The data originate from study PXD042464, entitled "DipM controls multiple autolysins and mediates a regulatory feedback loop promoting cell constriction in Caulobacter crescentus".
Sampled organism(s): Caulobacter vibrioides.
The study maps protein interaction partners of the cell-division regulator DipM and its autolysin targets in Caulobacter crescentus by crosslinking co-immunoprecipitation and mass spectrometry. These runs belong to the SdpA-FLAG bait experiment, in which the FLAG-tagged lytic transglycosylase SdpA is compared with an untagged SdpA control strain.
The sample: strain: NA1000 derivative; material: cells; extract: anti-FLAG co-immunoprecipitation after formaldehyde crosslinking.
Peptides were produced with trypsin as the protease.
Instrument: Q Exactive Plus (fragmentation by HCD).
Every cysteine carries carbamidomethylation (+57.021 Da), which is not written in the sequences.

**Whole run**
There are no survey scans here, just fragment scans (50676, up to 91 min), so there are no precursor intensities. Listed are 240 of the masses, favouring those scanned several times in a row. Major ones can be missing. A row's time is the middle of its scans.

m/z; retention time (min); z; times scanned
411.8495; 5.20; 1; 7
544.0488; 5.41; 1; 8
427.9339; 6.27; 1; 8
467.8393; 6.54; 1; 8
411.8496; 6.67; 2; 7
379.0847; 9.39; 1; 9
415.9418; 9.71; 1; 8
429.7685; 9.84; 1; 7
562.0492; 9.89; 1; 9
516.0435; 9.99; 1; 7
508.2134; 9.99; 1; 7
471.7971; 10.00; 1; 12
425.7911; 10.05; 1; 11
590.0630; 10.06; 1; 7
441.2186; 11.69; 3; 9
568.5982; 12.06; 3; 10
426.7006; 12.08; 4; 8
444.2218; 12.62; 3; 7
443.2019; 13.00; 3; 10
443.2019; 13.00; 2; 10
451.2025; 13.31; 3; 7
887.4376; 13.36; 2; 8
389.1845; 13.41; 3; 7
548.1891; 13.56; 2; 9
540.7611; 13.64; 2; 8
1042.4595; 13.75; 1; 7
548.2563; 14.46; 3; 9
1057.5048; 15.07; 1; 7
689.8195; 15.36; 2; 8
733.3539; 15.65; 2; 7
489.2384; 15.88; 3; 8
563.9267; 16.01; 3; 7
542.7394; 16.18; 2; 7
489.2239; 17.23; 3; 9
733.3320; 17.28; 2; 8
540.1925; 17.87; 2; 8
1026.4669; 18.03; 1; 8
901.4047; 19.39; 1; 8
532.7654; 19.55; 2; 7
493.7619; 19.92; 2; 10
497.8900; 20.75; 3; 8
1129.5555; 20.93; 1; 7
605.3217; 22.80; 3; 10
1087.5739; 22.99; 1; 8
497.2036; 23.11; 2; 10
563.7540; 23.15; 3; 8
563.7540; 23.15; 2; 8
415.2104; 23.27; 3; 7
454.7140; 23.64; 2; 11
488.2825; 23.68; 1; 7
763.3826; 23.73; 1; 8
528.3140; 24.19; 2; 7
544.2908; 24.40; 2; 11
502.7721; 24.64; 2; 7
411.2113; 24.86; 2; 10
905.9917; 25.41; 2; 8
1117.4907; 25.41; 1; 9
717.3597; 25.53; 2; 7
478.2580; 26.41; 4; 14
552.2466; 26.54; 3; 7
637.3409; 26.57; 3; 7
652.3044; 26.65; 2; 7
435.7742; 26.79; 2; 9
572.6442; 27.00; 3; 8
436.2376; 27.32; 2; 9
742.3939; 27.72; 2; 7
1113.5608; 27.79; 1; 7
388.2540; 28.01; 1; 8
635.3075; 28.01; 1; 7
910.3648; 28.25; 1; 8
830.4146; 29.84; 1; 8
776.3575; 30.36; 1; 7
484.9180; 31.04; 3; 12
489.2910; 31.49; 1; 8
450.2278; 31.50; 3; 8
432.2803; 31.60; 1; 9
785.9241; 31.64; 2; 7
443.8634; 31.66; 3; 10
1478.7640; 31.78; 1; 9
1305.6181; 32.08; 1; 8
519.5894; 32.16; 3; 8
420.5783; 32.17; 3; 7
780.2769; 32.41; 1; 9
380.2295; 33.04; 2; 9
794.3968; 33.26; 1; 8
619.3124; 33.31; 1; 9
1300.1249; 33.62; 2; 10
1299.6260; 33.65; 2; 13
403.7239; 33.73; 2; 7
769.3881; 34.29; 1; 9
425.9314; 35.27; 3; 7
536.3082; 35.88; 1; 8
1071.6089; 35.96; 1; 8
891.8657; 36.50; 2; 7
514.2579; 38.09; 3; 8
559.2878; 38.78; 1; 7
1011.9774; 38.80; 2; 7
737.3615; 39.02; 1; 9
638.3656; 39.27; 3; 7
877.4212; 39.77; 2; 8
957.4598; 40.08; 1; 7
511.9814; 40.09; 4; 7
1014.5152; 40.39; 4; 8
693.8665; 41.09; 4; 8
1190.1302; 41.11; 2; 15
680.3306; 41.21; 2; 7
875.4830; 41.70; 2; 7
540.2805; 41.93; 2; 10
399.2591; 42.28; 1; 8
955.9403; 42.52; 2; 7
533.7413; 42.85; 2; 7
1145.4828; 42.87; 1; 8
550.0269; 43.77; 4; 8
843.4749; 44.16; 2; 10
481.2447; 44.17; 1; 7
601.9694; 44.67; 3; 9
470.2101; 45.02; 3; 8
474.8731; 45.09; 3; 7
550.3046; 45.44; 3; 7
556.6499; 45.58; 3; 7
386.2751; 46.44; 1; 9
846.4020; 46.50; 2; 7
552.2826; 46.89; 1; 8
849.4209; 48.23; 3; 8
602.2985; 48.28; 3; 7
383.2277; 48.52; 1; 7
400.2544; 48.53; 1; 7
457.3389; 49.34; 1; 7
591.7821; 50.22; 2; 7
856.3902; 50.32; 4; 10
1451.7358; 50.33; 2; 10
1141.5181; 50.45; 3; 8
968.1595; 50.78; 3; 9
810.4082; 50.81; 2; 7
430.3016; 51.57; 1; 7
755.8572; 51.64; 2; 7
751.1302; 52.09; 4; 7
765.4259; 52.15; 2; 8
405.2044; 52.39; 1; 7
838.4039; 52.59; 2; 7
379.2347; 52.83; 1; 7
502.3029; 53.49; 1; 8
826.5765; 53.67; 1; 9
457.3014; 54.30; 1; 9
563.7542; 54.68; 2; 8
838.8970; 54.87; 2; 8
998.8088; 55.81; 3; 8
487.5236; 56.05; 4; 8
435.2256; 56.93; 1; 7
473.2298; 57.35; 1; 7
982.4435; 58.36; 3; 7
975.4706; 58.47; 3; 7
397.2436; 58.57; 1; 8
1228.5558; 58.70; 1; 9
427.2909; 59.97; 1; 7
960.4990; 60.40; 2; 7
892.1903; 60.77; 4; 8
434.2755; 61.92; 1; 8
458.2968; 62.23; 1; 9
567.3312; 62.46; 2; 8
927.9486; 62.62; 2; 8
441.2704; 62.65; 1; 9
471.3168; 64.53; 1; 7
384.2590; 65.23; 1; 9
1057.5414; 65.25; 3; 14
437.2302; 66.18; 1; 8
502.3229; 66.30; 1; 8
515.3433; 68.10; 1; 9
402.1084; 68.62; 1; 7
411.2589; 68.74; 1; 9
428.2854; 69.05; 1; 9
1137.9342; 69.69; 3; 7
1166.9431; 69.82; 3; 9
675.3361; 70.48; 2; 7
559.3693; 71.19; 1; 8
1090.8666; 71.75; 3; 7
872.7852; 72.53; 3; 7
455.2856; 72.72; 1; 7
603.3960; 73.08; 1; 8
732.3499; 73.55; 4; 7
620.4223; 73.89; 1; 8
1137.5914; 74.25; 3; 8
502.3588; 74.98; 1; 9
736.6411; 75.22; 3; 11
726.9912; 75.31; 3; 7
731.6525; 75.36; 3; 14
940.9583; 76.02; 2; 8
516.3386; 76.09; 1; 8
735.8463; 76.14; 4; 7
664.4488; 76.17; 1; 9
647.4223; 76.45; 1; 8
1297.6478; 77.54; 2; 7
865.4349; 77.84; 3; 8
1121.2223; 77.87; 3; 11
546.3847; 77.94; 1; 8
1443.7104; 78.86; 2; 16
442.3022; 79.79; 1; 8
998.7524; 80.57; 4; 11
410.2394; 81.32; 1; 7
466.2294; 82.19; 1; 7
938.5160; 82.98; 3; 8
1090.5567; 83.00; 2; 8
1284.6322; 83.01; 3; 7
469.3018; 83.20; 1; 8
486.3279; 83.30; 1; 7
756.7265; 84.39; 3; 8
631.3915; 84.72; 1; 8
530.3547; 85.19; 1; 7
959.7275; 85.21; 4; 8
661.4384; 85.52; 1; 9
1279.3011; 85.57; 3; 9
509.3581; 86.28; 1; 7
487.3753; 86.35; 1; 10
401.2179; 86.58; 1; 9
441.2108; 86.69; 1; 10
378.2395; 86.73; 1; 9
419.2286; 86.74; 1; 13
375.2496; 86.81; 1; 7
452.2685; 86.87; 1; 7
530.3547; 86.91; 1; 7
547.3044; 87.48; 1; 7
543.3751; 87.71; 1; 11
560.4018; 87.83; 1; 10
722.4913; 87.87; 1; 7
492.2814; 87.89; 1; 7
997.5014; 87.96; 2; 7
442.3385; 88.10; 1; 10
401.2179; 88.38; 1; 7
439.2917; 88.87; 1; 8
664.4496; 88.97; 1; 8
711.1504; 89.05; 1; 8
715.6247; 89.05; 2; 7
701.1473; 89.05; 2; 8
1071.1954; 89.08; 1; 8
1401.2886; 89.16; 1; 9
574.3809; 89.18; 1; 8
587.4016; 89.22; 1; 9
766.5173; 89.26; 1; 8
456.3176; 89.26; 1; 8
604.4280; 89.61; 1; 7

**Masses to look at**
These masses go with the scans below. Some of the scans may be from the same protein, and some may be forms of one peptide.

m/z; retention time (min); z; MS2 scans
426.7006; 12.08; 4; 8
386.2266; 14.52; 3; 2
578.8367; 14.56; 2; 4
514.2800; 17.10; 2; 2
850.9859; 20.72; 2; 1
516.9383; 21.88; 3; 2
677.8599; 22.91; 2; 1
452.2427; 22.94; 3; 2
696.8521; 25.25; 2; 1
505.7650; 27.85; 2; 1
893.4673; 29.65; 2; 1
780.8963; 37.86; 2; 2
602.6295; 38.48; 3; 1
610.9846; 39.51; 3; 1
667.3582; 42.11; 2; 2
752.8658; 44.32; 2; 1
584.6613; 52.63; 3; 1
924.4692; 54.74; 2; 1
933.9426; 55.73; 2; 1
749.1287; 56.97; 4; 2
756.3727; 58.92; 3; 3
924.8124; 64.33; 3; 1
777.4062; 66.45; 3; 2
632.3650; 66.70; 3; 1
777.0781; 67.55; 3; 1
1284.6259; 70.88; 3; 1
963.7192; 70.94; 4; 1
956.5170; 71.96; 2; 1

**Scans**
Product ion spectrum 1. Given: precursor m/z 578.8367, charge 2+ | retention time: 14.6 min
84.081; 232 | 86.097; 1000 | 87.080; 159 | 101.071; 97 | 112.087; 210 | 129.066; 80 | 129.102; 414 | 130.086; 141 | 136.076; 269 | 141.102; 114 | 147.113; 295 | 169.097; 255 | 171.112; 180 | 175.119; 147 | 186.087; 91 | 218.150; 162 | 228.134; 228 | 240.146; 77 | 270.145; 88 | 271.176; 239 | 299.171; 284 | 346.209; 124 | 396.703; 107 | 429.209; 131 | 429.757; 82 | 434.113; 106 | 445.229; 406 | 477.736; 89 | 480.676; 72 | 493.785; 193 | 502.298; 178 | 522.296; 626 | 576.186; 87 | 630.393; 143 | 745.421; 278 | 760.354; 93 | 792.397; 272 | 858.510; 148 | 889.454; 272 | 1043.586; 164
Best candidate: IGGAIDKGVGAAK [99%]
From: UPF0337 protein CC_0938 (CC_0938, Q9A9N8)
Assignments:
m/z 84.081: imm K-NH3
m/z 86.097: imm L/I
m/z 101.071: internal-GA-CO
m/z 129.066: internal-GA
m/z 129.102: y1-H2O
m/z 130.086: y1-NH3
m/z 147.113: y1
m/z 171.112: b2
m/z 186.087: internal-GGA
m/z 218.150: y2
m/z 228.134: b3
m/z 271.176: y3-H2O
m/z 299.171: b4
m/z 346.209: y4
m/z 429.757: y9^2
m/z 493.785: y11^2
m/z 502.298: y6
m/z 522.296: y12^2
m/z 630.393: y7
m/z 745.421: y8
m/z 858.510: y9
m/z 1043.586: y12

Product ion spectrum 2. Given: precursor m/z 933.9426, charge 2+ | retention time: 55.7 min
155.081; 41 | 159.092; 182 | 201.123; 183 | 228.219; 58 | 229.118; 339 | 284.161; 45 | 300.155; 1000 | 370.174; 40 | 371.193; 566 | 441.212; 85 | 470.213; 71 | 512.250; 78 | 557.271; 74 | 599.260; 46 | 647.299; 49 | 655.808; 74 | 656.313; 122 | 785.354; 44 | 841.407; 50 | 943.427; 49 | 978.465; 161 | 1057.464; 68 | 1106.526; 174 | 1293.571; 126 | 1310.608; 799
Best candidate: DLAAWPGVNSASVEHQW [99%]
From: Uncharacterized protein (CCNA_01093, A0A0H3C754)
Assignments:
m/z 155.081: internal-PG
m/z 159.092: imm W
m/z 201.123: a2
m/z 229.118: b2
m/z 300.155: b3
m/z 371.193: b4
m/z 470.213: y3
m/z 557.271: b5
m/z 599.260: y4
m/z 647.299: y12-NH3^2
m/z 655.808: y12^2
m/z 785.354: y6
m/z 943.427: y8
m/z 1057.464: y9
m/z 1293.571: y12-NH3
m/z 1310.608: y12

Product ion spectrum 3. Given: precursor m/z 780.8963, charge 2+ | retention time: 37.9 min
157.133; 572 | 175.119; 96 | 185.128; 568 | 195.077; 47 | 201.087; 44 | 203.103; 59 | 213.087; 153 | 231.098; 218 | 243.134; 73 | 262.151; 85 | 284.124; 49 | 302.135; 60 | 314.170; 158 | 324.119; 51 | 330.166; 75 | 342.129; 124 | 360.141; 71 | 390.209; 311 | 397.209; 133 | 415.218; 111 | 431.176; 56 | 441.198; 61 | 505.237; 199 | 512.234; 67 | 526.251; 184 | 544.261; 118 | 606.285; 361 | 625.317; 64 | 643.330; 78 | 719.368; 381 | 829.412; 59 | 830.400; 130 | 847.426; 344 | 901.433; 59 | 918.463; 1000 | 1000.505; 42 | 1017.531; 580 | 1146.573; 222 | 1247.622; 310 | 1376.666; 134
Best candidate: ALETEVAQLTDQSR [99%]
From: PspA/IM30 family regulatory protein (CCNA_02447, A0A0H3CC43)
Assignments:
m/z 157.133: a2
m/z 175.119: y1
m/z 185.128: b2
m/z 203.103: internal-ET-CO
m/z 213.087: internal-ET-H2O
m/z 231.098: internal-ET
m/z 243.134: internal-LE
m/z 262.151: y2
m/z 314.170: b3
m/z 330.166: internal-TEV
m/z 342.129: internal-ETE-H2O
m/z 360.141: internal-ETE
m/z 390.209: y3
m/z 397.209: b4-H2O
m/z 415.218: b4
m/z 505.237: y4
m/z 526.251: b5-H2O
m/z 544.261: b5
m/z 606.285: y5
m/z 625.317: b6-H2O
m/z 643.330: b6
m/z 719.368: y6
m/z 829.412: y7-H2O
m/z 830.400: y7-NH3
m/z 847.426: y7
m/z 901.433: y8-NH3
m/z 918.463: y8
m/z 1000.505: y9-NH3
m/z 1017.531: y9
m/z 1146.573: y10
m/z 1247.622: y11
m/z 1376.666: y12

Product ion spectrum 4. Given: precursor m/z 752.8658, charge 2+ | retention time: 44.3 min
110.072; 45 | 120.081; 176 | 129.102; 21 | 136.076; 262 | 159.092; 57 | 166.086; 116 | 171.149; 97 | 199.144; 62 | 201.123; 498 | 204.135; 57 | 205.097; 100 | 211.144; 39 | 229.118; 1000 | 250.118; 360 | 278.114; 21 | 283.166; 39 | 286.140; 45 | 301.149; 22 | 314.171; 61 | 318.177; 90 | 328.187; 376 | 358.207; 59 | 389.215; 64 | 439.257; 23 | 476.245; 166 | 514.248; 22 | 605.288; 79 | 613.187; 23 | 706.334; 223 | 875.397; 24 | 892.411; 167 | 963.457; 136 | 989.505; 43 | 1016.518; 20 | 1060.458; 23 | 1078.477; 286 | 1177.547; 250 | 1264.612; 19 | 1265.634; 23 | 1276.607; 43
Best candidate: DLVVDAWTESANGK [99%]
From: Zinc dependent phospholipase C/S1-P1 nuclease-family protein (CCNA_01183, A0A0H3C6P5)
Assignments:
m/z 129.102: y1-H2O
m/z 159.092: imm W
m/z 171.149: internal-VV-CO
m/z 199.144: internal-VV
m/z 201.123: a2
m/z 204.135: y2
m/z 229.118: b2
m/z 286.140: internal-VDA
m/z 301.149: y3-NH3
m/z 314.171: internal-VVD
m/z 318.177: y3
m/z 328.187: b3
m/z 389.215: y4
m/z 476.245: y5
m/z 605.288: y6
m/z 706.334: y7
m/z 875.397: y8-NH3
m/z 892.411: y8
m/z 963.457: y9
m/z 1060.458: y10-H2O
m/z 1078.477: y10
m/z 1177.547: y11
m/z 1276.607: y12

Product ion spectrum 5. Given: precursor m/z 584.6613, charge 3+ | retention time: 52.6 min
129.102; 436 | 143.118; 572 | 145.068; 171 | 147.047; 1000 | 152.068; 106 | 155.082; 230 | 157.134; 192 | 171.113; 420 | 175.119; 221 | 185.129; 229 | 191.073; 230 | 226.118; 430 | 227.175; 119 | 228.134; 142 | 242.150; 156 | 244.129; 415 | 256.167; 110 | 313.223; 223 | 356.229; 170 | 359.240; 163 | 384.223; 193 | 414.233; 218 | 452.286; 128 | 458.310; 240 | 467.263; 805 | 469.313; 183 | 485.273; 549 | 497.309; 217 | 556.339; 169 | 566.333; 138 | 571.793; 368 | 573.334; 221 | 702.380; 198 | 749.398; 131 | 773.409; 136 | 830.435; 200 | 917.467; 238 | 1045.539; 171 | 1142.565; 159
Best candidate: LAAAGILPGASGAEDVLAR [99%]
From: PspA/IM30 family regulatory protein (CCNA_02447, A0A0H3CC43)
Assignments:
m/z 157.134: a2
m/z 175.119: y1
m/z 185.129: b2
m/z 226.118: internal-PGA
m/z 242.150: internal-AGI
m/z 256.167: b3
m/z 356.229: a5
m/z 359.240: y3
m/z 384.223: b5
m/z 458.310: y4
m/z 469.313: a6
m/z 497.309: b6
m/z 571.793: y12^2
m/z 573.334: y5
m/z 702.380: y6
m/z 773.409: y7
m/z 830.435: y8
m/z 917.467: y9

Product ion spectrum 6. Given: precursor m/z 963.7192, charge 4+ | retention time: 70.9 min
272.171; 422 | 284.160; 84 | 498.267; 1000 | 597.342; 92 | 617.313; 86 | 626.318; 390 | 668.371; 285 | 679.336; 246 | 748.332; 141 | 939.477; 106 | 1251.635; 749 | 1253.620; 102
Best candidate: STLFNALTQTASAQAANYPFCTIEPNTGDVAVPEPR [60%]
From: Ribosome-binding ATPase YchF (ychF, A0A0H3C709), if the peptide is right
Assignments:
m/z 272.171: y2
m/z 284.160: b3-H2O
m/z 498.267: y4
m/z 617.313: y12-H2O^2
m/z 626.318: y12^2
m/z 668.371: y6
m/z 748.332: internal-PFCTIE
m/z 1251.635: y12

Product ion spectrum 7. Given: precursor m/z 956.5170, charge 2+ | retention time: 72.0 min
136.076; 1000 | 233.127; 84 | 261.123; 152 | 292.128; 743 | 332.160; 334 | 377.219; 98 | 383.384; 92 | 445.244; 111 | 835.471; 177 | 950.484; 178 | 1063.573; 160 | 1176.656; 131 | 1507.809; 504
Best candidate: AGYLPYAIIDGYQQLVK [90%]
From: Zinc dependent phospholipase C/S1-P1 nuclease-family protein (CCNA_01183, A0A0H3C6P5)
Assignments:
m/z 136.076: imm Y
m/z 233.127: internal-PY-CO
m/z 261.123: internal-PY
m/z 292.128: b3
m/z 332.160: internal-PYA
m/z 445.244: internal-LPYA
m/z 835.471: y7
m/z 950.484: y8
m/z 1063.573: y9
m/z 1176.656: y10
m/z 1507.809: y13

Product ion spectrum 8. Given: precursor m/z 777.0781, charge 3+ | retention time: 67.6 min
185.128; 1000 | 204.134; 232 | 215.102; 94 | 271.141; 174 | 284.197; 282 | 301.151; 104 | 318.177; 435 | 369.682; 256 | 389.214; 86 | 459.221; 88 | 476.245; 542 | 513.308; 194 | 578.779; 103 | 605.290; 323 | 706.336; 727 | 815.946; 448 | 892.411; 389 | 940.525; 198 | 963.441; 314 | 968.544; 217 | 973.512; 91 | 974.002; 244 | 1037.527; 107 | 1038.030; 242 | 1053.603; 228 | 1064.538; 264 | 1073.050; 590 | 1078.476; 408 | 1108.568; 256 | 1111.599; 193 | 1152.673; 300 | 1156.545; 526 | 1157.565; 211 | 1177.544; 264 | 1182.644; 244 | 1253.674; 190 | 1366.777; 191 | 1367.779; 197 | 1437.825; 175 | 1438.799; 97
Compared with scan 4, the neutral mass is about 824.50 Da heavier. The peaks in common include scan 4's y4, y5, y6, y7, y8, y9, y10 and y11. Shifted by that mass: that scan's b2 to 1053.603 (b11 here), b3 to 1152.673 (b12 here).
Best candidate: IAAGATALRDLVVDAWTESANGK [99%]
From: Zinc dependent phospholipase C/S1-P1 nuclease-family protein (CCNA_01183, A0A0H3C6P5)
Assignments:
m/z 185.128: b2
m/z 204.134: y2
m/z 215.102: internal-VD
m/z 271.141: internal-AAGA
m/z 301.151: y3-NH3
m/z 318.177: y3
m/z 389.214: y4
m/z 459.221: y5-NH3
m/z 476.245: y5
m/z 605.290: y6
m/z 706.336: y7
m/z 892.411: y8
m/z 940.525: b10
m/z 963.441: y9
m/z 973.512: y18^2
m/z 1037.527: y20^2
m/z 1038.030: y20^2 M+1
m/z 1053.603: b11
m/z 1064.538: y21-NH3^2
m/z 1073.050: y21^2
m/z 1078.476: y10
m/z 1108.568: y22^2
m/z 1152.673: b12
m/z 1177.544: y11
m/z 1366.777: b14
m/z 1367.779: b14 M+1

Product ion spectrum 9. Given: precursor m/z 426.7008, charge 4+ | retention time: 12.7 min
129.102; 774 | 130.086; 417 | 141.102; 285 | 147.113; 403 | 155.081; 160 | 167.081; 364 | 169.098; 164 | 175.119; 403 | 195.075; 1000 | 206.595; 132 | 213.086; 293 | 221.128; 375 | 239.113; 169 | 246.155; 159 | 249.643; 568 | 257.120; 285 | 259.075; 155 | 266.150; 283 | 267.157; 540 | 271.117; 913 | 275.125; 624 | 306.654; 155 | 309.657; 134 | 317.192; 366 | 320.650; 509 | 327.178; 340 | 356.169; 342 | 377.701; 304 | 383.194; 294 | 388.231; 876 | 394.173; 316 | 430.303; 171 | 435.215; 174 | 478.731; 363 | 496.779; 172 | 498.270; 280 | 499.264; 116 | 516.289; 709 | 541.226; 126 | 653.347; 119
Best candidate: no peptide assigned

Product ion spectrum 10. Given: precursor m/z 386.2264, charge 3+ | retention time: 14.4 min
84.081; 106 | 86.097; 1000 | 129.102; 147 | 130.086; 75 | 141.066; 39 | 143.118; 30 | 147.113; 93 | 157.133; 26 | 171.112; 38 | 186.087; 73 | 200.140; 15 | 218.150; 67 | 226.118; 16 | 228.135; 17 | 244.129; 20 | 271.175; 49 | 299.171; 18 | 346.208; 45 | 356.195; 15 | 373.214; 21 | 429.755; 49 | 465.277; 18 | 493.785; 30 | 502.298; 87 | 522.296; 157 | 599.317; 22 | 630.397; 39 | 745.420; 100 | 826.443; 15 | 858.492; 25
Same neutral mass as scan 1, at another charge and at about the same time. Recurring here: that scan's y2, y4, y6, y7, y8, y9^2, y11^2 and y12^2.
Best candidate: IGGAIDKGVGAAK [99%]
From: UPF0337 protein CC_0938 (CC_0938, Q9A9N8)
Assignments:
m/z 84.081: imm K-NH3
m/z 86.097: imm L/I
m/z 129.102: y1-H2O
m/z 130.086: y1-NH3
m/z 143.118: a2
m/z 147.113: y1
m/z 171.112: b2
m/z 186.087: internal-GGA
m/z 200.140: a3
m/z 218.150: y2
m/z 228.135: b3
m/z 244.129: internal-DK
m/z 271.175: y3-H2O
m/z 299.171: b4
m/z 346.208: y4
m/z 373.214: y8^2
m/z 429.755: y9^2
m/z 465.277: y10^2
m/z 493.785: y11^2
m/z 502.298: y6
m/z 522.296: y12^2
m/z 630.397: y7
m/z 745.420: y8

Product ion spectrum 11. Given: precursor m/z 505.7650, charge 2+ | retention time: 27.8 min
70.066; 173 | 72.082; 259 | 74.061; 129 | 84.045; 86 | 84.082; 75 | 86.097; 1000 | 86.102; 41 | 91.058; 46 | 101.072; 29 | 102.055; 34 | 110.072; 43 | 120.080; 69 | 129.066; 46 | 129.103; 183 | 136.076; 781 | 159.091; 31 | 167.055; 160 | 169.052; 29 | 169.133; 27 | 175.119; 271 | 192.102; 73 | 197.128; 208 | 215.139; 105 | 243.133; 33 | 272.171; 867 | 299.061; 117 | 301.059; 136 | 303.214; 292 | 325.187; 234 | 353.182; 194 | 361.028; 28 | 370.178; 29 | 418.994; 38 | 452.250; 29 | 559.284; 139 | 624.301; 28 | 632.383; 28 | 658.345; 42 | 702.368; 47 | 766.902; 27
Best candidate: [Gln->pyro-Glu]-QGALVATDPR [90%]
From: Zinc dependent phospholipase C/S1-P1 nuclease-family protein (CCNA_01183, A0A0H3C6P5)
Assignments:
m/z 70.066: imm P
m/z 72.082: imm V
m/z 74.061: imm T
m/z 84.045: a1
m/z 86.097: imm L/I
m/z 101.072: imm Q
m/z 129.066: internal-GA
m/z 175.119: y1
m/z 272.171: y2
m/z 325.187: a4
m/z 353.182: b4
m/z 452.250: b5
m/z 559.284: y5
m/z 658.345: y6

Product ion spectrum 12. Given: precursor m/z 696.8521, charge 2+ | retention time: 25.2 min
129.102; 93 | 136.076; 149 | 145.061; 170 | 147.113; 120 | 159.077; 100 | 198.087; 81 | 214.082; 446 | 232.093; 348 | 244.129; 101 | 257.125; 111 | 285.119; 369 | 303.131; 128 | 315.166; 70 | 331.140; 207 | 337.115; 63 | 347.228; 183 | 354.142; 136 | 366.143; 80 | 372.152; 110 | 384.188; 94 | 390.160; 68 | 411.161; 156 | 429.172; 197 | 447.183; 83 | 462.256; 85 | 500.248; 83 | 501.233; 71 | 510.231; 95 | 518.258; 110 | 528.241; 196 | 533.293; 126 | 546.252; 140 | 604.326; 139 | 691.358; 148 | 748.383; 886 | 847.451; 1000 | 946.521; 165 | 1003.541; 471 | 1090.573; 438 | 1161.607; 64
Best candidate: SGSASGVVGSAADSLK [99%]
From: PspA/IM30 family regulatory protein (CCNA_02447, A0A0H3CC43)
Assignments:
m/z 129.102: y1-H2O
m/z 145.061: b2
m/z 147.113: y1
m/z 159.077: internal-SA
m/z 214.082: b3-H2O
m/z 232.093: b3
m/z 244.129: internal-SGV
m/z 285.119: b4-H2O
m/z 303.131: b4
m/z 315.166: internal-ASGV
m/z 347.228: y3
m/z 372.152: b5-H2O
m/z 390.160: b5
m/z 429.172: b6-H2O
m/z 447.183: b6
m/z 462.256: y4
m/z 518.258: a7
m/z 528.241: b7-H2O
m/z 533.293: y5
m/z 546.252: b7
m/z 604.326: y6
m/z 691.358: y7
m/z 748.383: y8
m/z 847.451: y9
m/z 946.521: y10
m/z 1003.541: y11
m/z 1090.573: y12
m/z 1161.607: y13

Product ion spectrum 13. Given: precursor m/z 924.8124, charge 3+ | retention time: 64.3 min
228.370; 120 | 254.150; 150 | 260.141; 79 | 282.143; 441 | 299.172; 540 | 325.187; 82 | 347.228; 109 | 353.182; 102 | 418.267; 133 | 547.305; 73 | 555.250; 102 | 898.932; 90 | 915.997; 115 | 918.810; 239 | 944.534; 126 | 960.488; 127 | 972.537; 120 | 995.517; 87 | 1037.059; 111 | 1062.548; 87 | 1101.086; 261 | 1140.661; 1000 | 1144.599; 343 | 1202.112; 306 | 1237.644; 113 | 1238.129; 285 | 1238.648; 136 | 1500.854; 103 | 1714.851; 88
Best candidate: QGLADSGAELCGLTMKPVGQIVEASLK [99%]
From: Uncharacterized protein (CCNA_01093, A0A0H3C754)
Assignments:
m/z 254.150: internal-PVG
m/z 260.141: internal-MK
m/z 282.143: b3-NH3
m/z 299.172: b3
m/z 347.228: y3
m/z 353.182: b4-NH3
m/z 418.267: y4
m/z 547.305: y5
m/z 555.250: b6-NH3
m/z 915.997: y17^2
m/z 918.810: prec-H2O^3
m/z 944.534: y9
m/z 972.537: y18^2
m/z 1037.059: y19^2
m/z 1101.086: y21^2
m/z 1140.661: y11
m/z 1144.599: y22^2
m/z 1202.112: y23^2
m/z 1237.644: y24^2
m/z 1500.854: y14

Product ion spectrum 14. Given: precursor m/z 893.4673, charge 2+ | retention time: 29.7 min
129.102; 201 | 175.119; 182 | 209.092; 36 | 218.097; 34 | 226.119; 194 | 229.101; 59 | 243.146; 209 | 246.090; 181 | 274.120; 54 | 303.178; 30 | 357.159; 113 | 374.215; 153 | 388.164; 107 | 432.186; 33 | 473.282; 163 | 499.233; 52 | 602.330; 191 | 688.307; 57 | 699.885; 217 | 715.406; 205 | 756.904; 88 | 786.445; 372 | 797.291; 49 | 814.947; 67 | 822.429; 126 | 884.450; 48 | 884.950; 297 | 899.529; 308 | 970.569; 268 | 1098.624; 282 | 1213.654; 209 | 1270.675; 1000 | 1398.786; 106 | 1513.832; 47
Best candidate: AAMNKGDQALALEVAQR [99%]
From: PspA/IM30 family regulatory protein (CCNA_02447, A0A0H3CC43)
Assignments:
m/z 175.119: y1
m/z 218.097: internal-MN-CO
m/z 243.146: internal-NK
m/z 246.090: internal-MN
m/z 274.120: b3
m/z 303.178: y2
m/z 374.215: y3
m/z 388.164: b4
m/z 473.282: y4
m/z 499.233: b5-NH3
m/z 602.330: y5
m/z 688.307: b7
m/z 699.885: y13^2
m/z 715.406: y6
m/z 756.904: y14^2
m/z 786.445: y7
m/z 822.429: y15^2
m/z 884.950: prec-NH3^2
m/z 899.529: y8
m/z 970.569: y9
m/z 1098.624: y10
m/z 1213.654: y11
m/z 1270.675: y12

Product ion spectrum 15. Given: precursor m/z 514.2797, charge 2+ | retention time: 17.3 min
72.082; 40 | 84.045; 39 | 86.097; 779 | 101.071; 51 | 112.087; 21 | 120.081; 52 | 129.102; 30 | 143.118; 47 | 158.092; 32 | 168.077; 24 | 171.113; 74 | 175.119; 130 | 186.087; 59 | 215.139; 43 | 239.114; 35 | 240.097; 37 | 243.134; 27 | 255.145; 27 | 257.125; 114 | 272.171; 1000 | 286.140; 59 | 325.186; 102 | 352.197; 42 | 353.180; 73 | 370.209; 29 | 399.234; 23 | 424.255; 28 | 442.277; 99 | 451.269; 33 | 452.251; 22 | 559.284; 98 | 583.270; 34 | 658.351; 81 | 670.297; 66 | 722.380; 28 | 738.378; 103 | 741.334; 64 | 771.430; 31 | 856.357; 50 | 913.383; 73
Relative to scan 11, this peptide measures about 17.03 Da heavier. Recurring here: scan 11's y1, y2, y5 and y6. Shifted by that mass: scan 11's b4 to 370.209.
Best candidate: QGALVATDPR [99%]
From: Zinc dependent phospholipase C/S1-P1 nuclease-family protein (CCNA_01183, A0A0H3C6P5)
Assignments:
m/z 72.082: imm V
m/z 84.045: imm Q-NH3
m/z 86.097: imm L/I
m/z 101.071: a1
m/z 112.087: imm R-NH3
m/z 158.092: a2
m/z 168.077: b2-H2O
m/z 175.119: y1
m/z 186.087: b2
m/z 239.114: b3-H2O
m/z 240.097: b3-NH3
m/z 255.145: y2-NH3
m/z 257.125: b3
m/z 272.171: y2
m/z 352.197: b4-H2O
m/z 353.180: b4-NH3
m/z 370.209: b4
m/z 451.269: b5-H2O
m/z 452.251: b5-NH3
m/z 559.284: y5
m/z 658.351: y6
m/z 738.378: b8-H2O
m/z 771.430: y7
Further peaks fit a co-eluting peptide: LGDASYNMR (2+), giving b2 171.113, b3 286.140, y5 670.297, y6 741.334, y7 856.357, y8 913.383

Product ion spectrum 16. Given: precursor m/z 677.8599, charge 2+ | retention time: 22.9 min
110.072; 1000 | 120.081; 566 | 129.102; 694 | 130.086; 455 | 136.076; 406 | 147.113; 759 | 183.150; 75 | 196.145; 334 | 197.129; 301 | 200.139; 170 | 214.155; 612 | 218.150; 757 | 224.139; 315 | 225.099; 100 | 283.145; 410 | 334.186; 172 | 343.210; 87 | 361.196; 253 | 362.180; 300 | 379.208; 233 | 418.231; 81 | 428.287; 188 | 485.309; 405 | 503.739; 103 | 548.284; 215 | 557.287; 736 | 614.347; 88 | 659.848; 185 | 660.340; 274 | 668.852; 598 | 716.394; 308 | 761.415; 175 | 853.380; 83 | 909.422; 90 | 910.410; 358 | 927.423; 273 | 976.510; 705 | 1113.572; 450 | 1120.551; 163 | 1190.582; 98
Best candidate: QIHSQFEGPLAK [99%]
From: Zinc dependent phospholipase C/S1-P1 nuclease-family protein (CCNA_01183, A0A0H3C6P5)
Assignments:
m/z 110.072: imm H
m/z 120.081: imm F
m/z 129.102: y1-H2O
m/z 130.086: y1-NH3
m/z 147.113: y1
m/z 200.139: y2-H2O
m/z 214.155: a2
m/z 218.150: y2
m/z 224.139: b2-H2O
m/z 225.099: internal-HS
m/z 361.196: b3-H2O
m/z 362.180: b3-NH3
m/z 379.208: b3
m/z 428.287: y4
m/z 485.309: y5
m/z 503.739: b9-H2O^2
m/z 548.284: y10-H2O^2
m/z 557.287: y10^2
m/z 614.347: y6
m/z 668.852: prec-H2O^2
m/z 761.415: y7
m/z 853.380: b7-NH3
m/z 909.422: b8-H2O
m/z 910.410: b8-NH3
m/z 927.423: b8
m/z 976.510: y9
m/z 1113.572: y10
m/z 1120.551: b10-NH3
m/z 1190.582: b11-H2O

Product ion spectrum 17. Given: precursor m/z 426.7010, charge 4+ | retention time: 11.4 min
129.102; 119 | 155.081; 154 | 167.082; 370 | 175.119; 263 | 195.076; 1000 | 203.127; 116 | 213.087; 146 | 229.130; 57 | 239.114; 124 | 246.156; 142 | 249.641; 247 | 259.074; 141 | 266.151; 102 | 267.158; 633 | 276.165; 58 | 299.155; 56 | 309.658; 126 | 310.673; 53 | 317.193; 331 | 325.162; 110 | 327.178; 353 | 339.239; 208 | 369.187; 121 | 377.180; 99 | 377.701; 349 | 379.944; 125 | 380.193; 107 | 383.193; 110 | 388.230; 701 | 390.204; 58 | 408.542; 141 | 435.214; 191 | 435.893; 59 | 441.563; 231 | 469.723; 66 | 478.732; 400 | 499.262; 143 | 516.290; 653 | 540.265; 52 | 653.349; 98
Best candidate: unidentified

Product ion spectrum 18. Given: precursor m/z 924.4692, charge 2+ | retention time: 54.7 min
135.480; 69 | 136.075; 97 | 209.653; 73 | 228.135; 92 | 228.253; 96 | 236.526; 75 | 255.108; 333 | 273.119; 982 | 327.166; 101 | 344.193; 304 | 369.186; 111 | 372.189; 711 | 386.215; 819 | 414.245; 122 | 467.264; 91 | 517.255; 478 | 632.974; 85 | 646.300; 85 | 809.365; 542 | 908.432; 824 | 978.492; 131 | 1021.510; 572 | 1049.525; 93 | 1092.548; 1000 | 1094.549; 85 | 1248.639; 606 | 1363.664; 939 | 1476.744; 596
Best candidate: GSQVIDGVAIVYEMPGGR [99%]
From: Uncharacterized protein (CCNA_00895, A0A0H3C6K5)
Assignments:
m/z 136.075: imm Y
m/z 228.135: internal-QV
m/z 255.108: b3-H2O
m/z 273.119: b3
m/z 344.193: a4
m/z 369.186: y4-NH3
m/z 372.189: b4
m/z 386.215: y4
m/z 467.264: b5-H2O
m/z 517.255: y5
m/z 646.300: y6
m/z 809.365: y7
m/z 908.432: y8
m/z 1021.510: y9
m/z 1092.548: y10
m/z 1248.639: y12
m/z 1363.664: y13
m/z 1476.744: y14

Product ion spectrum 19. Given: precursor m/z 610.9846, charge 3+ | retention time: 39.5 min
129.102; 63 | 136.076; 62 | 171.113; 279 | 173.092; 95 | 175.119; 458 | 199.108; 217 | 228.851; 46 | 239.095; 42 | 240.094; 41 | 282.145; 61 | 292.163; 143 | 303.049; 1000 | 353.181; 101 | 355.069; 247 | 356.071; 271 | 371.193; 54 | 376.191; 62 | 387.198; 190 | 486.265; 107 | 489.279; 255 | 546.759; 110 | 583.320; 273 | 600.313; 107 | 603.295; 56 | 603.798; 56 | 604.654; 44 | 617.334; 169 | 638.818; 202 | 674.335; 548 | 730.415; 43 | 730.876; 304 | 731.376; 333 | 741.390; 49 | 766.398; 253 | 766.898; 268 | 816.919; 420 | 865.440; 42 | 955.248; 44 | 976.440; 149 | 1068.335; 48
Best candidate: TPTAIAAIGEYAREPDR [99%]
From: Zinc dependent phospholipase C/S1-P1 nuclease-family protein (CCNA_01183, A0A0H3C6P5)
Assignments:
m/z 136.076: imm Y
m/z 171.113: a2
m/z 173.092: internal-TA
m/z 175.119: y1
m/z 199.108: b2
m/z 282.145: b3-H2O
m/z 353.181: b4-H2O
m/z 371.193: b4
m/z 387.198: y3
m/z 546.759: y9^2
m/z 603.295: y10^2
m/z 603.798: y10^2 M+1
m/z 638.818: y11^2
m/z 674.335: y12^2
m/z 730.876: y13^2
m/z 731.376: y13^2 M+1
m/z 766.398: y14^2
m/z 766.898: y14^2 M+1
m/z 816.919: y15^2
m/z 865.440: y16^2

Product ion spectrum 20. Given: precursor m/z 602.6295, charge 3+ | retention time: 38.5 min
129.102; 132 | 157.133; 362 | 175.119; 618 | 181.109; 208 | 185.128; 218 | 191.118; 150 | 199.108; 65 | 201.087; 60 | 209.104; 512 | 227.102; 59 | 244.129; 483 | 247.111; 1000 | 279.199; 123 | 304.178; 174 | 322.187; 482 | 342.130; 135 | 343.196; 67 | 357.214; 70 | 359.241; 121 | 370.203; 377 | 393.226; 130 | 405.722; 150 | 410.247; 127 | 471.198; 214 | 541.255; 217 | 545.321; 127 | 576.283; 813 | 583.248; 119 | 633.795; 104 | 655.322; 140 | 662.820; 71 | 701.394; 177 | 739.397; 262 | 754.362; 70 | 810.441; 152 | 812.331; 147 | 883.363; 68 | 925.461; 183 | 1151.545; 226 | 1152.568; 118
Best candidate: ALHAFDPEDAHGWAIR [99%]
From: Dihydroorotate dehydrogenase (quinone) (CCNA_00562, A0A0H3C744)
Assignments:
m/z 157.133: a2
m/z 175.119: y1
m/z 181.109: internal-HA-CO
m/z 185.128: b2
m/z 199.108: internal-PE-CO
m/z 209.104: internal-HA
m/z 227.102: internal-PE
m/z 304.178: b3-H2O
m/z 322.187: b3
m/z 342.130: internal-DPE
m/z 359.241: y3
m/z 370.203: y6^2
m/z 393.226: b4
m/z 405.722: y7^2
m/z 471.198: internal-HAFD
m/z 541.255: y14^3
m/z 545.321: y4
m/z 576.283: y10^2
m/z 633.795: y11^2
m/z 655.322: b6
m/z 739.397: y6
m/z 810.441: y7
m/z 925.461: y8
m/z 1151.545: y10

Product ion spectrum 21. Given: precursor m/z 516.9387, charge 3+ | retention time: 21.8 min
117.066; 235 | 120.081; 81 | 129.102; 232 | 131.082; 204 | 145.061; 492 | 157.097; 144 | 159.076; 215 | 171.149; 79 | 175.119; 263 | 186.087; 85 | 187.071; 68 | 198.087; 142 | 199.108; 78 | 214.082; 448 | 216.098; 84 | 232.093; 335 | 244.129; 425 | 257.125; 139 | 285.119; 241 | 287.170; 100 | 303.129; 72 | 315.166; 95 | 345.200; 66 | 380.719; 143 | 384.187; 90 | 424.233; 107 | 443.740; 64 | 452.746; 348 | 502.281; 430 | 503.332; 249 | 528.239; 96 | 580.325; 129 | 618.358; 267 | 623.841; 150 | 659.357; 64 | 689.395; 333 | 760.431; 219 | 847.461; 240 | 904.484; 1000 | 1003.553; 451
Against scan 12, this peptide measures about 156.10 Da heavier. Recurring here: scan 12's b2, b3 and b4. Shifted by that mass: scan 12's y3 to 503.332 (y4 here), y4 to 618.358 (y5 here), y5 to 689.395 (y6 here), y6 to 760.431 (y7 here), y7 to 847.461 (y8 here).
Best candidate: SGSASGVVGSAADSLKR [99%]
From: PspA/IM30 family regulatory protein (CCNA_02447, A0A0H3CC43)
Assignments:
m/z 117.066: a2
m/z 129.102: internal-GV-CO
m/z 131.082: internal-SA-CO
m/z 145.061: b2
m/z 157.097: internal-GV
m/z 159.076: internal-SA
m/z 175.119: y1
m/z 187.071: internal-AD
m/z 198.087: internal-GSA-H2O
m/z 214.082: b3-H2O
m/z 216.098: internal-GSA
m/z 232.093: b3
m/z 244.129: internal-SGV
m/z 285.119: b4-H2O
m/z 303.129: b4
m/z 315.166: internal-ASGV
m/z 345.200: y6^2
m/z 380.719: y7^2
m/z 424.233: y8^2
m/z 443.740: y9-H2O^2
m/z 452.746: y9^2
m/z 502.281: y10^2
m/z 503.332: y4
m/z 528.239: b7-H2O
m/z 580.325: y12^2
m/z 618.358: y5
m/z 623.841: y13^2
m/z 659.357: y14^2
m/z 689.395: y6
m/z 760.431: y7
m/z 847.461: y8
m/z 904.484: y9
m/z 1003.553: y10

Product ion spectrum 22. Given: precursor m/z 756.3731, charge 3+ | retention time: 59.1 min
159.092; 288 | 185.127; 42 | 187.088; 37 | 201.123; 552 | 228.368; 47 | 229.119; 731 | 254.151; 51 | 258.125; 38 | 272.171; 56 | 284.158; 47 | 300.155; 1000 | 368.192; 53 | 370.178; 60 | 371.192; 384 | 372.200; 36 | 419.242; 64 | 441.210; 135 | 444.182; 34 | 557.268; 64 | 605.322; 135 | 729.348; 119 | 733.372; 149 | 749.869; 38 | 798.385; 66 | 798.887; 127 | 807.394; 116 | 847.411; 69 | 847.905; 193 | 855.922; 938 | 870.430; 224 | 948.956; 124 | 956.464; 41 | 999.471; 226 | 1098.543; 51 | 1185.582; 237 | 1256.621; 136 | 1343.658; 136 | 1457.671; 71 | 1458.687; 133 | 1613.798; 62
Relative to scan 2, the neutral mass is about 400.23 Da heavier. Recurring here: scan 2's b2, b3, b4 and b5. Shifted by that mass: scan 2's y3 to 870.430 (y6 here), y4 to 999.471 (y7 here), y6 to 1185.582 (y9 here), y8 to 1343.658 (y11 here), y9 to 1457.671 (y12 here).
Best candidate: DLAAWPGVNSASVEHQWFRP [99%]
From: Uncharacterized protein (CCNA_01093, A0A0H3C754)
Assignments:
m/z 159.092: imm W
m/z 185.127: internal-LA
m/z 201.123: a2
m/z 229.119: b2
m/z 254.151: internal-PGV
m/z 258.125: internal-AW
m/z 272.171: y2
m/z 300.155: b3
m/z 368.192: internal-PGVN
m/z 371.192: b4
m/z 419.242: y3
m/z 557.268: b5
m/z 605.322: y4
m/z 729.348: y12^2
m/z 733.372: y5
m/z 798.385: y14-H2O^2
m/z 798.887: y14-NH3^2
m/z 807.394: y14^2
m/z 847.411: y15-NH3^2
m/z 855.922: y15^2
m/z 870.430: y6
m/z 948.956: y16^2
m/z 999.471: y7
m/z 1098.543: y8
m/z 1185.582: y9
m/z 1256.621: y10
m/z 1343.658: y11
m/z 1457.671: y12
m/z 1613.798: y14

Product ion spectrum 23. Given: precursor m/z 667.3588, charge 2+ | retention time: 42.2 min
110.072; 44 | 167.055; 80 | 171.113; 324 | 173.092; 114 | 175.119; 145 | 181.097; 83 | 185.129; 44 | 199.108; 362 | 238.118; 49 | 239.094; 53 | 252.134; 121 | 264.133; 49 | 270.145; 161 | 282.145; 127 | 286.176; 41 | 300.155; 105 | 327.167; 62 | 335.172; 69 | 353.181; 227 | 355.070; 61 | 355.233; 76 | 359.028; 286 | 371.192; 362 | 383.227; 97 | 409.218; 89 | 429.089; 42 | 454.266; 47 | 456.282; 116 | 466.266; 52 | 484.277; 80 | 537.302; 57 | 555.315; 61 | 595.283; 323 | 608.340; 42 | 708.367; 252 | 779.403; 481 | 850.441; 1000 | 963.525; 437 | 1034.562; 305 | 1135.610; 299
Compared with scan 19, this peptide measures about 497.23 Da lighter. The peaks in common include scan 19's b2, b4 and y1.
Best candidate: TPTAIAAIGEYAR [99%]
From: Zinc dependent phospholipase C/S1-P1 nuclease-family protein (CCNA_01183, A0A0H3C6P5)
Assignments:
m/z 171.113: a2
m/z 173.092: internal-TA
m/z 175.119: y1
m/z 181.097: b2-H2O
m/z 185.129: internal-AI
m/z 199.108: b2
m/z 252.134: internal-PTA-H2O
m/z 270.145: internal-PTA
m/z 282.145: b3-H2O
m/z 286.176: internal-TAI
m/z 300.155: b3
m/z 353.181: b4-H2O
m/z 371.192: b4
m/z 383.227: internal-PTAI
m/z 409.218: y3
m/z 454.266: internal-PTAIA
m/z 456.282: a5
m/z 466.266: b5-H2O
m/z 484.277: b5
m/z 537.302: b6-H2O
m/z 555.315: b6
m/z 595.283: y5
m/z 608.340: b7-H2O
m/z 708.367: y6
m/z 779.403: y7
m/z 850.441: y8
m/z 963.525: y9
m/z 1034.562: y10
m/z 1135.610: y11

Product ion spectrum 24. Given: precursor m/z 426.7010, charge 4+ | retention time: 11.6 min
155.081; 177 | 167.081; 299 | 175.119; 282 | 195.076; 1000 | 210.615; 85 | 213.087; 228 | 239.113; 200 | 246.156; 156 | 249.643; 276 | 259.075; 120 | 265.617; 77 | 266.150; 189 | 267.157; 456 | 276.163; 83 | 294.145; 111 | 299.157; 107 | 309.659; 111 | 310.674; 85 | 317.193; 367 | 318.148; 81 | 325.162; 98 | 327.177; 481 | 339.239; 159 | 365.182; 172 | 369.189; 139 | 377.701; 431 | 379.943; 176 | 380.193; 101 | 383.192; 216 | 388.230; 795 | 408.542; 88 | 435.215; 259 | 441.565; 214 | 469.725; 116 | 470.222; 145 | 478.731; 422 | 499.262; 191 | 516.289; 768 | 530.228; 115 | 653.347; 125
Best candidate: unassigned

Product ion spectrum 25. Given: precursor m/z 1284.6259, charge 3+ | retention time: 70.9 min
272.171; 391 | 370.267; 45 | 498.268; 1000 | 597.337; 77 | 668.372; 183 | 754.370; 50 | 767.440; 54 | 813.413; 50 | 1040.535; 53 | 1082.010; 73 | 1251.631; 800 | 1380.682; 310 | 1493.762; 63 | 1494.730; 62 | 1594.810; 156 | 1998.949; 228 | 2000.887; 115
Best candidate: STLFNALTQTASAQAANYPFCTIEPNTGDVAVPEPR [90%]
From: Ribosome-binding ATPase YchF (ychF, A0A0H3C709)
Assignments:
m/z 272.171: y2
m/z 498.268: y4
m/z 597.337: y5
m/z 668.372: y6
m/z 767.440: y7
m/z 1040.535: y10
m/z 1251.631: y12
m/z 1380.682: y13
m/z 1493.762: y14
m/z 1594.810: y15
m/z 1998.949: y18

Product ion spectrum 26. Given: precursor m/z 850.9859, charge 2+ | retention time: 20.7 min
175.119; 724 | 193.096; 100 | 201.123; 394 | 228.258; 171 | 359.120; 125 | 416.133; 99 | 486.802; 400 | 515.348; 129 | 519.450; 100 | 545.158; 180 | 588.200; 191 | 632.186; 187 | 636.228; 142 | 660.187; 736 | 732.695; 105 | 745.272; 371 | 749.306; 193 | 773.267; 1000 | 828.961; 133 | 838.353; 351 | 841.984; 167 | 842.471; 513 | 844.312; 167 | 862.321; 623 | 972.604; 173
Best candidate: TVIAQTDTKVEALRR [90%]
From: PspA/IM30 family regulatory protein (CCNA_02447, A0A0H3CC43)
Assignments:
m/z 175.119: y1
m/z 201.123: b2
m/z 486.802: y8^2
m/z 515.348: y4
m/z 841.984: prec-H2O^2
m/z 842.471: prec-NH3^2
m/z 972.604: y8

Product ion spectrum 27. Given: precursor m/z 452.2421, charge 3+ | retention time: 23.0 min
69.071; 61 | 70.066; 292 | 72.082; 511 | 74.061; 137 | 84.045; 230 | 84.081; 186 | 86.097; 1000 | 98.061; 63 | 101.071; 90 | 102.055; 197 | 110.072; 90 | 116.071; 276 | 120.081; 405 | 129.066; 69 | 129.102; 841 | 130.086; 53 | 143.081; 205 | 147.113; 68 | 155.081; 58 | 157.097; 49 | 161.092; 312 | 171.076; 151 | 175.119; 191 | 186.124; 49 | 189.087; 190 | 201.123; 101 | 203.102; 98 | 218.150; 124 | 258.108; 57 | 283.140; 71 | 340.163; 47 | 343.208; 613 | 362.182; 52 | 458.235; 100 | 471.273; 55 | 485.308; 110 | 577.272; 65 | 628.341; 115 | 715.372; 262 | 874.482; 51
Same neutral mass as scan 16, at another charge and at about the same time. Shared peaks include that scan's y1, y2 and y5.
Best candidate: QIHSQFEGPLAK [90%]
From: Zinc dependent phospholipase C/S1-P1 nuclease-family protein (CCNA_01183, A0A0H3C6P5)
Assignments:
m/z 70.066: imm P
m/z 74.061: y1^2
m/z 84.045: imm E-H2O
m/z 84.081: imm K-NH3
m/z 86.097: imm L/I
m/z 101.071: a1
m/z 102.055: imm E
m/z 110.072: imm H
m/z 120.081: imm F
m/z 129.102: y1-H2O
m/z 130.086: y1-NH3
m/z 147.113: y1
m/z 201.123: y2-NH3
m/z 218.150: y2
m/z 362.182: b3-NH3
m/z 485.308: y5
m/z 577.272: b5-NH3

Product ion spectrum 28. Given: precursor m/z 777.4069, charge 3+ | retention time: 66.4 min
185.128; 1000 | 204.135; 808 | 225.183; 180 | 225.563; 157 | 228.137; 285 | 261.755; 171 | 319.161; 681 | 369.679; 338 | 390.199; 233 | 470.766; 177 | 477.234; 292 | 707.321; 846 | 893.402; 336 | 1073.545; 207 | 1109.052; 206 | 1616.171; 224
Against scan 8, this peptide measures about 0.99 Da heavier. Recurring here: scan 8's b2 and y2. Shifted by that mass: scan 8's y3 to 319.161, y4 to 390.199, y5 to 477.234, y7 to 707.321, y8 to 893.402.
Best candidate: IAAGATALRDLVVDAWTESAN[Deamidated]GK [90%]
From: Zinc dependent phospholipase C/S1-P1 nuclease-family protein (CCNA_01183, A0A0H3C6P5)
Assignments:
m/z 185.128: b2
m/z 204.135: y2
m/z 319.161: y3
m/z 390.199: y4
m/z 470.766: b10^2
m/z 477.234: y5
m/z 707.321: y7
m/z 893.402: y8
m/z 1073.545: y21^2

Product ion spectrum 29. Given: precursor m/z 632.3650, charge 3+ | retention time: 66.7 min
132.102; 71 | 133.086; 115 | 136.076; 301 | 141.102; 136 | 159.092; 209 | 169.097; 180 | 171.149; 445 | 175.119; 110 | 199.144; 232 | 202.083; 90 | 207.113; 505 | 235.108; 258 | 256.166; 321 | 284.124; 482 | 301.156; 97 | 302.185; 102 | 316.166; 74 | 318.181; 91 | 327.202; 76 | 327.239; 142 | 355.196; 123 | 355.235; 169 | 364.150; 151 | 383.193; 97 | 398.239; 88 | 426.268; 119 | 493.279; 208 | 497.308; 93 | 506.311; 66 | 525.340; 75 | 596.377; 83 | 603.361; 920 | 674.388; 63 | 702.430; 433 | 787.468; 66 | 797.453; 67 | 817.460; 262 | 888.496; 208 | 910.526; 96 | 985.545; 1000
Best candidate: VVGVVAASNLPADVPAFLR [99%]
From: Zinc dependent phospholipase C/S1-P1 nuclease-family protein (CCNA_01183, A0A0H3C6P5)
Assignments:
m/z 141.102: internal-PA-CO
m/z 169.097: internal-PA
m/z 171.149: a2
m/z 175.119: y1
m/z 199.144: b2
m/z 202.083: internal-SN
m/z 256.166: b3
m/z 284.124: internal-PAD
m/z 302.185: y5^2
m/z 316.166: internal-PAF
m/z 327.202: internal-GVVA
m/z 327.239: a4
m/z 355.235: b4
m/z 383.193: internal-PADV
m/z 493.279: y9^2
m/z 506.311: y4
m/z 525.340: b6
m/z 596.377: b7
m/z 603.361: y5
m/z 702.430: y6
m/z 797.453: b9
m/z 817.460: y7
m/z 888.496: y8
m/z 985.545: y9

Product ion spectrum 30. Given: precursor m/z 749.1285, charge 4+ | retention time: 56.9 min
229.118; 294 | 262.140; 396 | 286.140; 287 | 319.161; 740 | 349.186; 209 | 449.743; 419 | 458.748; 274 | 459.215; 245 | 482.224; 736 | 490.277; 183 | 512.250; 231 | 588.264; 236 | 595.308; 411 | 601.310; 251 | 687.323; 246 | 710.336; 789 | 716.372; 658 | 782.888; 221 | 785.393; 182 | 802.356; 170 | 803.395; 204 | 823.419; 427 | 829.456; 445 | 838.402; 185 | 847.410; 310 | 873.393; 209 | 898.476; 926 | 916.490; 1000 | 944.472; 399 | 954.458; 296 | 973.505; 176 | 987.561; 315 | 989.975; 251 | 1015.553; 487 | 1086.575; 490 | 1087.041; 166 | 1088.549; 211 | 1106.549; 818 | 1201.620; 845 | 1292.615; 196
Best candidate: IGYRPEISVADVESGKADPWLDLYGKD [99%]
From: Zinc dependent phospholipase C/S1-P1 nuclease-family protein (CCNA_01183, A0A0H3C6P5)
Assignments:
m/z 229.118: internal-VE
m/z 262.140: y2
m/z 286.140: internal-VAD
m/z 319.161: y3
m/z 349.186: internal-YGK
m/z 449.743: b8-H2O^2
m/z 458.748: b8^2
m/z 482.224: y4
m/z 490.277: b4
m/z 512.250: internal-DPWL
m/z 595.308: y5
m/z 601.310: b11^2
m/z 710.336: y6
m/z 716.372: b6
m/z 782.888: y14^2
m/z 823.419: y7
m/z 829.456: b7
m/z 838.402: y15-H2O^2
m/z 847.410: y15^2
m/z 898.476: b8-H2O
m/z 916.490: b8
m/z 944.472: b18^2
m/z 954.458: y17^2
m/z 987.561: a9
m/z 989.975: y18^2
m/z 1015.553: b9
m/z 1088.549: y9-H2O
m/z 1106.549: y9
m/z 1201.620: b11
m/z 1292.615: y11

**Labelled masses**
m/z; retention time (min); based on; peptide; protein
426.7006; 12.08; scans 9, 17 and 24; unknown; -
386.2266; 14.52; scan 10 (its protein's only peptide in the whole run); IGGAIDKGVGAAK; CC_0938 (rests on one peptide)
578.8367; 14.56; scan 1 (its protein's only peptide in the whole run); IGGAIDKGVGAAK; CC_0938 (rests on one peptide)
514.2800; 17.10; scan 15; QGALVATDPR; Zinc dependent phospholipase C/S1-P1 nuclease-family protein (A0A0H3C6P5)
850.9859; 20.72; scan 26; TVIAQTDTKVEALRR; PspA/IM30 family regulatory protein (A0A0H3CC43)
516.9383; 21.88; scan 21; SGSASGVVGSAADSLKR; PspA/IM30 family regulatory protein (A0A0H3CC43)
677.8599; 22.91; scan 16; QIHSQFEGPLAK; Zinc dependent phospholipase C/S1-P1 nuclease-family protein (A0A0H3C6P5)
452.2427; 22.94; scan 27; QIHSQFEGPLAK; Zinc dependent phospholipase C/S1-P1 nuclease-family protein (A0A0H3C6P5)
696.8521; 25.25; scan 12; SGSASGVVGSAADSLK; PspA/IM30 family regulatory protein (A0A0H3CC43)
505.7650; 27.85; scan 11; [Gln->pyro-Glu]-QGALVATDPR; Zinc dependent phospholipase C/S1-P1 nuclease-family protein (A0A0H3C6P5)
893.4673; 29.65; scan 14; AAMNKGDQALALEVAQR; PspA/IM30 family regulatory protein (A0A0H3CC43)
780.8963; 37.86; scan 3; ALETEVAQLTDQSR; PspA/IM30 family regulatory protein (A0A0H3CC43)
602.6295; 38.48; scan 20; ALHAFDPEDAHGWAIR; Dihydroorotate dehydrogenase (quinone) (A0A0H3C744)
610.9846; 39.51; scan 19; TPTAIAAIGEYAREPDR; Zinc dependent phospholipase C/S1-P1 nuclease-family protein (A0A0H3C6P5)
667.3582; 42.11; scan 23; TPTAIAAIGEYAR; Zinc dependent phospholipase C/S1-P1 nuclease-family protein (A0A0H3C6P5)
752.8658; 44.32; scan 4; DLVVDAWTESANGK; Zinc dependent phospholipase C/S1-P1 nuclease-family protein (A0A0H3C6P5)
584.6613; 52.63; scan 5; LAAAGILPGASGAEDVLAR; PspA/IM30 family regulatory protein (A0A0H3CC43)
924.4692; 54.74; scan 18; GSQVIDGVAIVYEMPGGR; Uncharacterized protein (A0A0H3C6K5)
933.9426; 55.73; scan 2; DLAAWPGVNSASVEHQW; Uncharacterized protein (A0A0H3C754)
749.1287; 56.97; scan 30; IGYRPEISVADVESGKADPWLDLYGKD; Zinc dependent phospholipase C/S1-P1 nuclease-family protein (A0A0H3C6P5)
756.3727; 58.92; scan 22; DLAAWPGVNSASVEHQWFRP; Uncharacterized protein (A0A0H3C754)
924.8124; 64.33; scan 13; QGLADSGAELCGLTMKPVGQIVEASLK; Uncharacterized protein (A0A0H3C754)
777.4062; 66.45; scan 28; IAAGATALRDLVVDAWTESAN[Deamidated]GK; Zinc dependent phospholipase C/S1-P1 nuclease-family protein (A0A0H3C6P5)
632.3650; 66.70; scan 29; VVGVVAASNLPADVPAFLR; Zinc dependent phospholipase C/S1-P1 nuclease-family protein (A0A0H3C6P5)
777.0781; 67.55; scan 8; IAAGATALRDLVVDAWTESANGK; Zinc dependent phospholipase C/S1-P1 nuclease-family protein (A0A0H3C6P5)
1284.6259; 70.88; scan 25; STLFNALTQTASAQAANYPFCTIEPNTGDVAVPEPR; ychF
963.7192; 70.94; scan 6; STLFNALTQTASAQAANYPFCTIEPNTGDVAVPEPR (uncertain); ychF, if the peptide is right
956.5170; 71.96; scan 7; AGYLPYAIIDGYQQLVK; Zinc dependent phospholipase C/S1-P1 nuclease-family protein (A0A0H3C6P5)

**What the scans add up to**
- Scans 2, 13 and 22: 3 peptides of Uncharacterized protein (CCNA_01093, A0A0H3C754). These scans cover residues 38-64 and 79-98 of its 98 residues.
- Scans 3, 5, 12, 14, 21 and 26: 6 peptides of PspA/IM30 family regulatory protein (CCNA_02447, A0A0H3CC43). These scans cover residues 58-71, 79-95, 122-136, 158-174 and 205-223 of its 252 residues.
- Scans 4, 7, 8, 11, 15, 16, 19, 23, 27, 28, 29 and 30: 9 peptides of Zinc dependent phospholipase C/S1-P1 nuclease-family protein (CCNA_01183, A0A0H3C6P5). These scans cover residues 33-68, 126-142, 218-229, 275-284 and 293-342 of its 342 residues.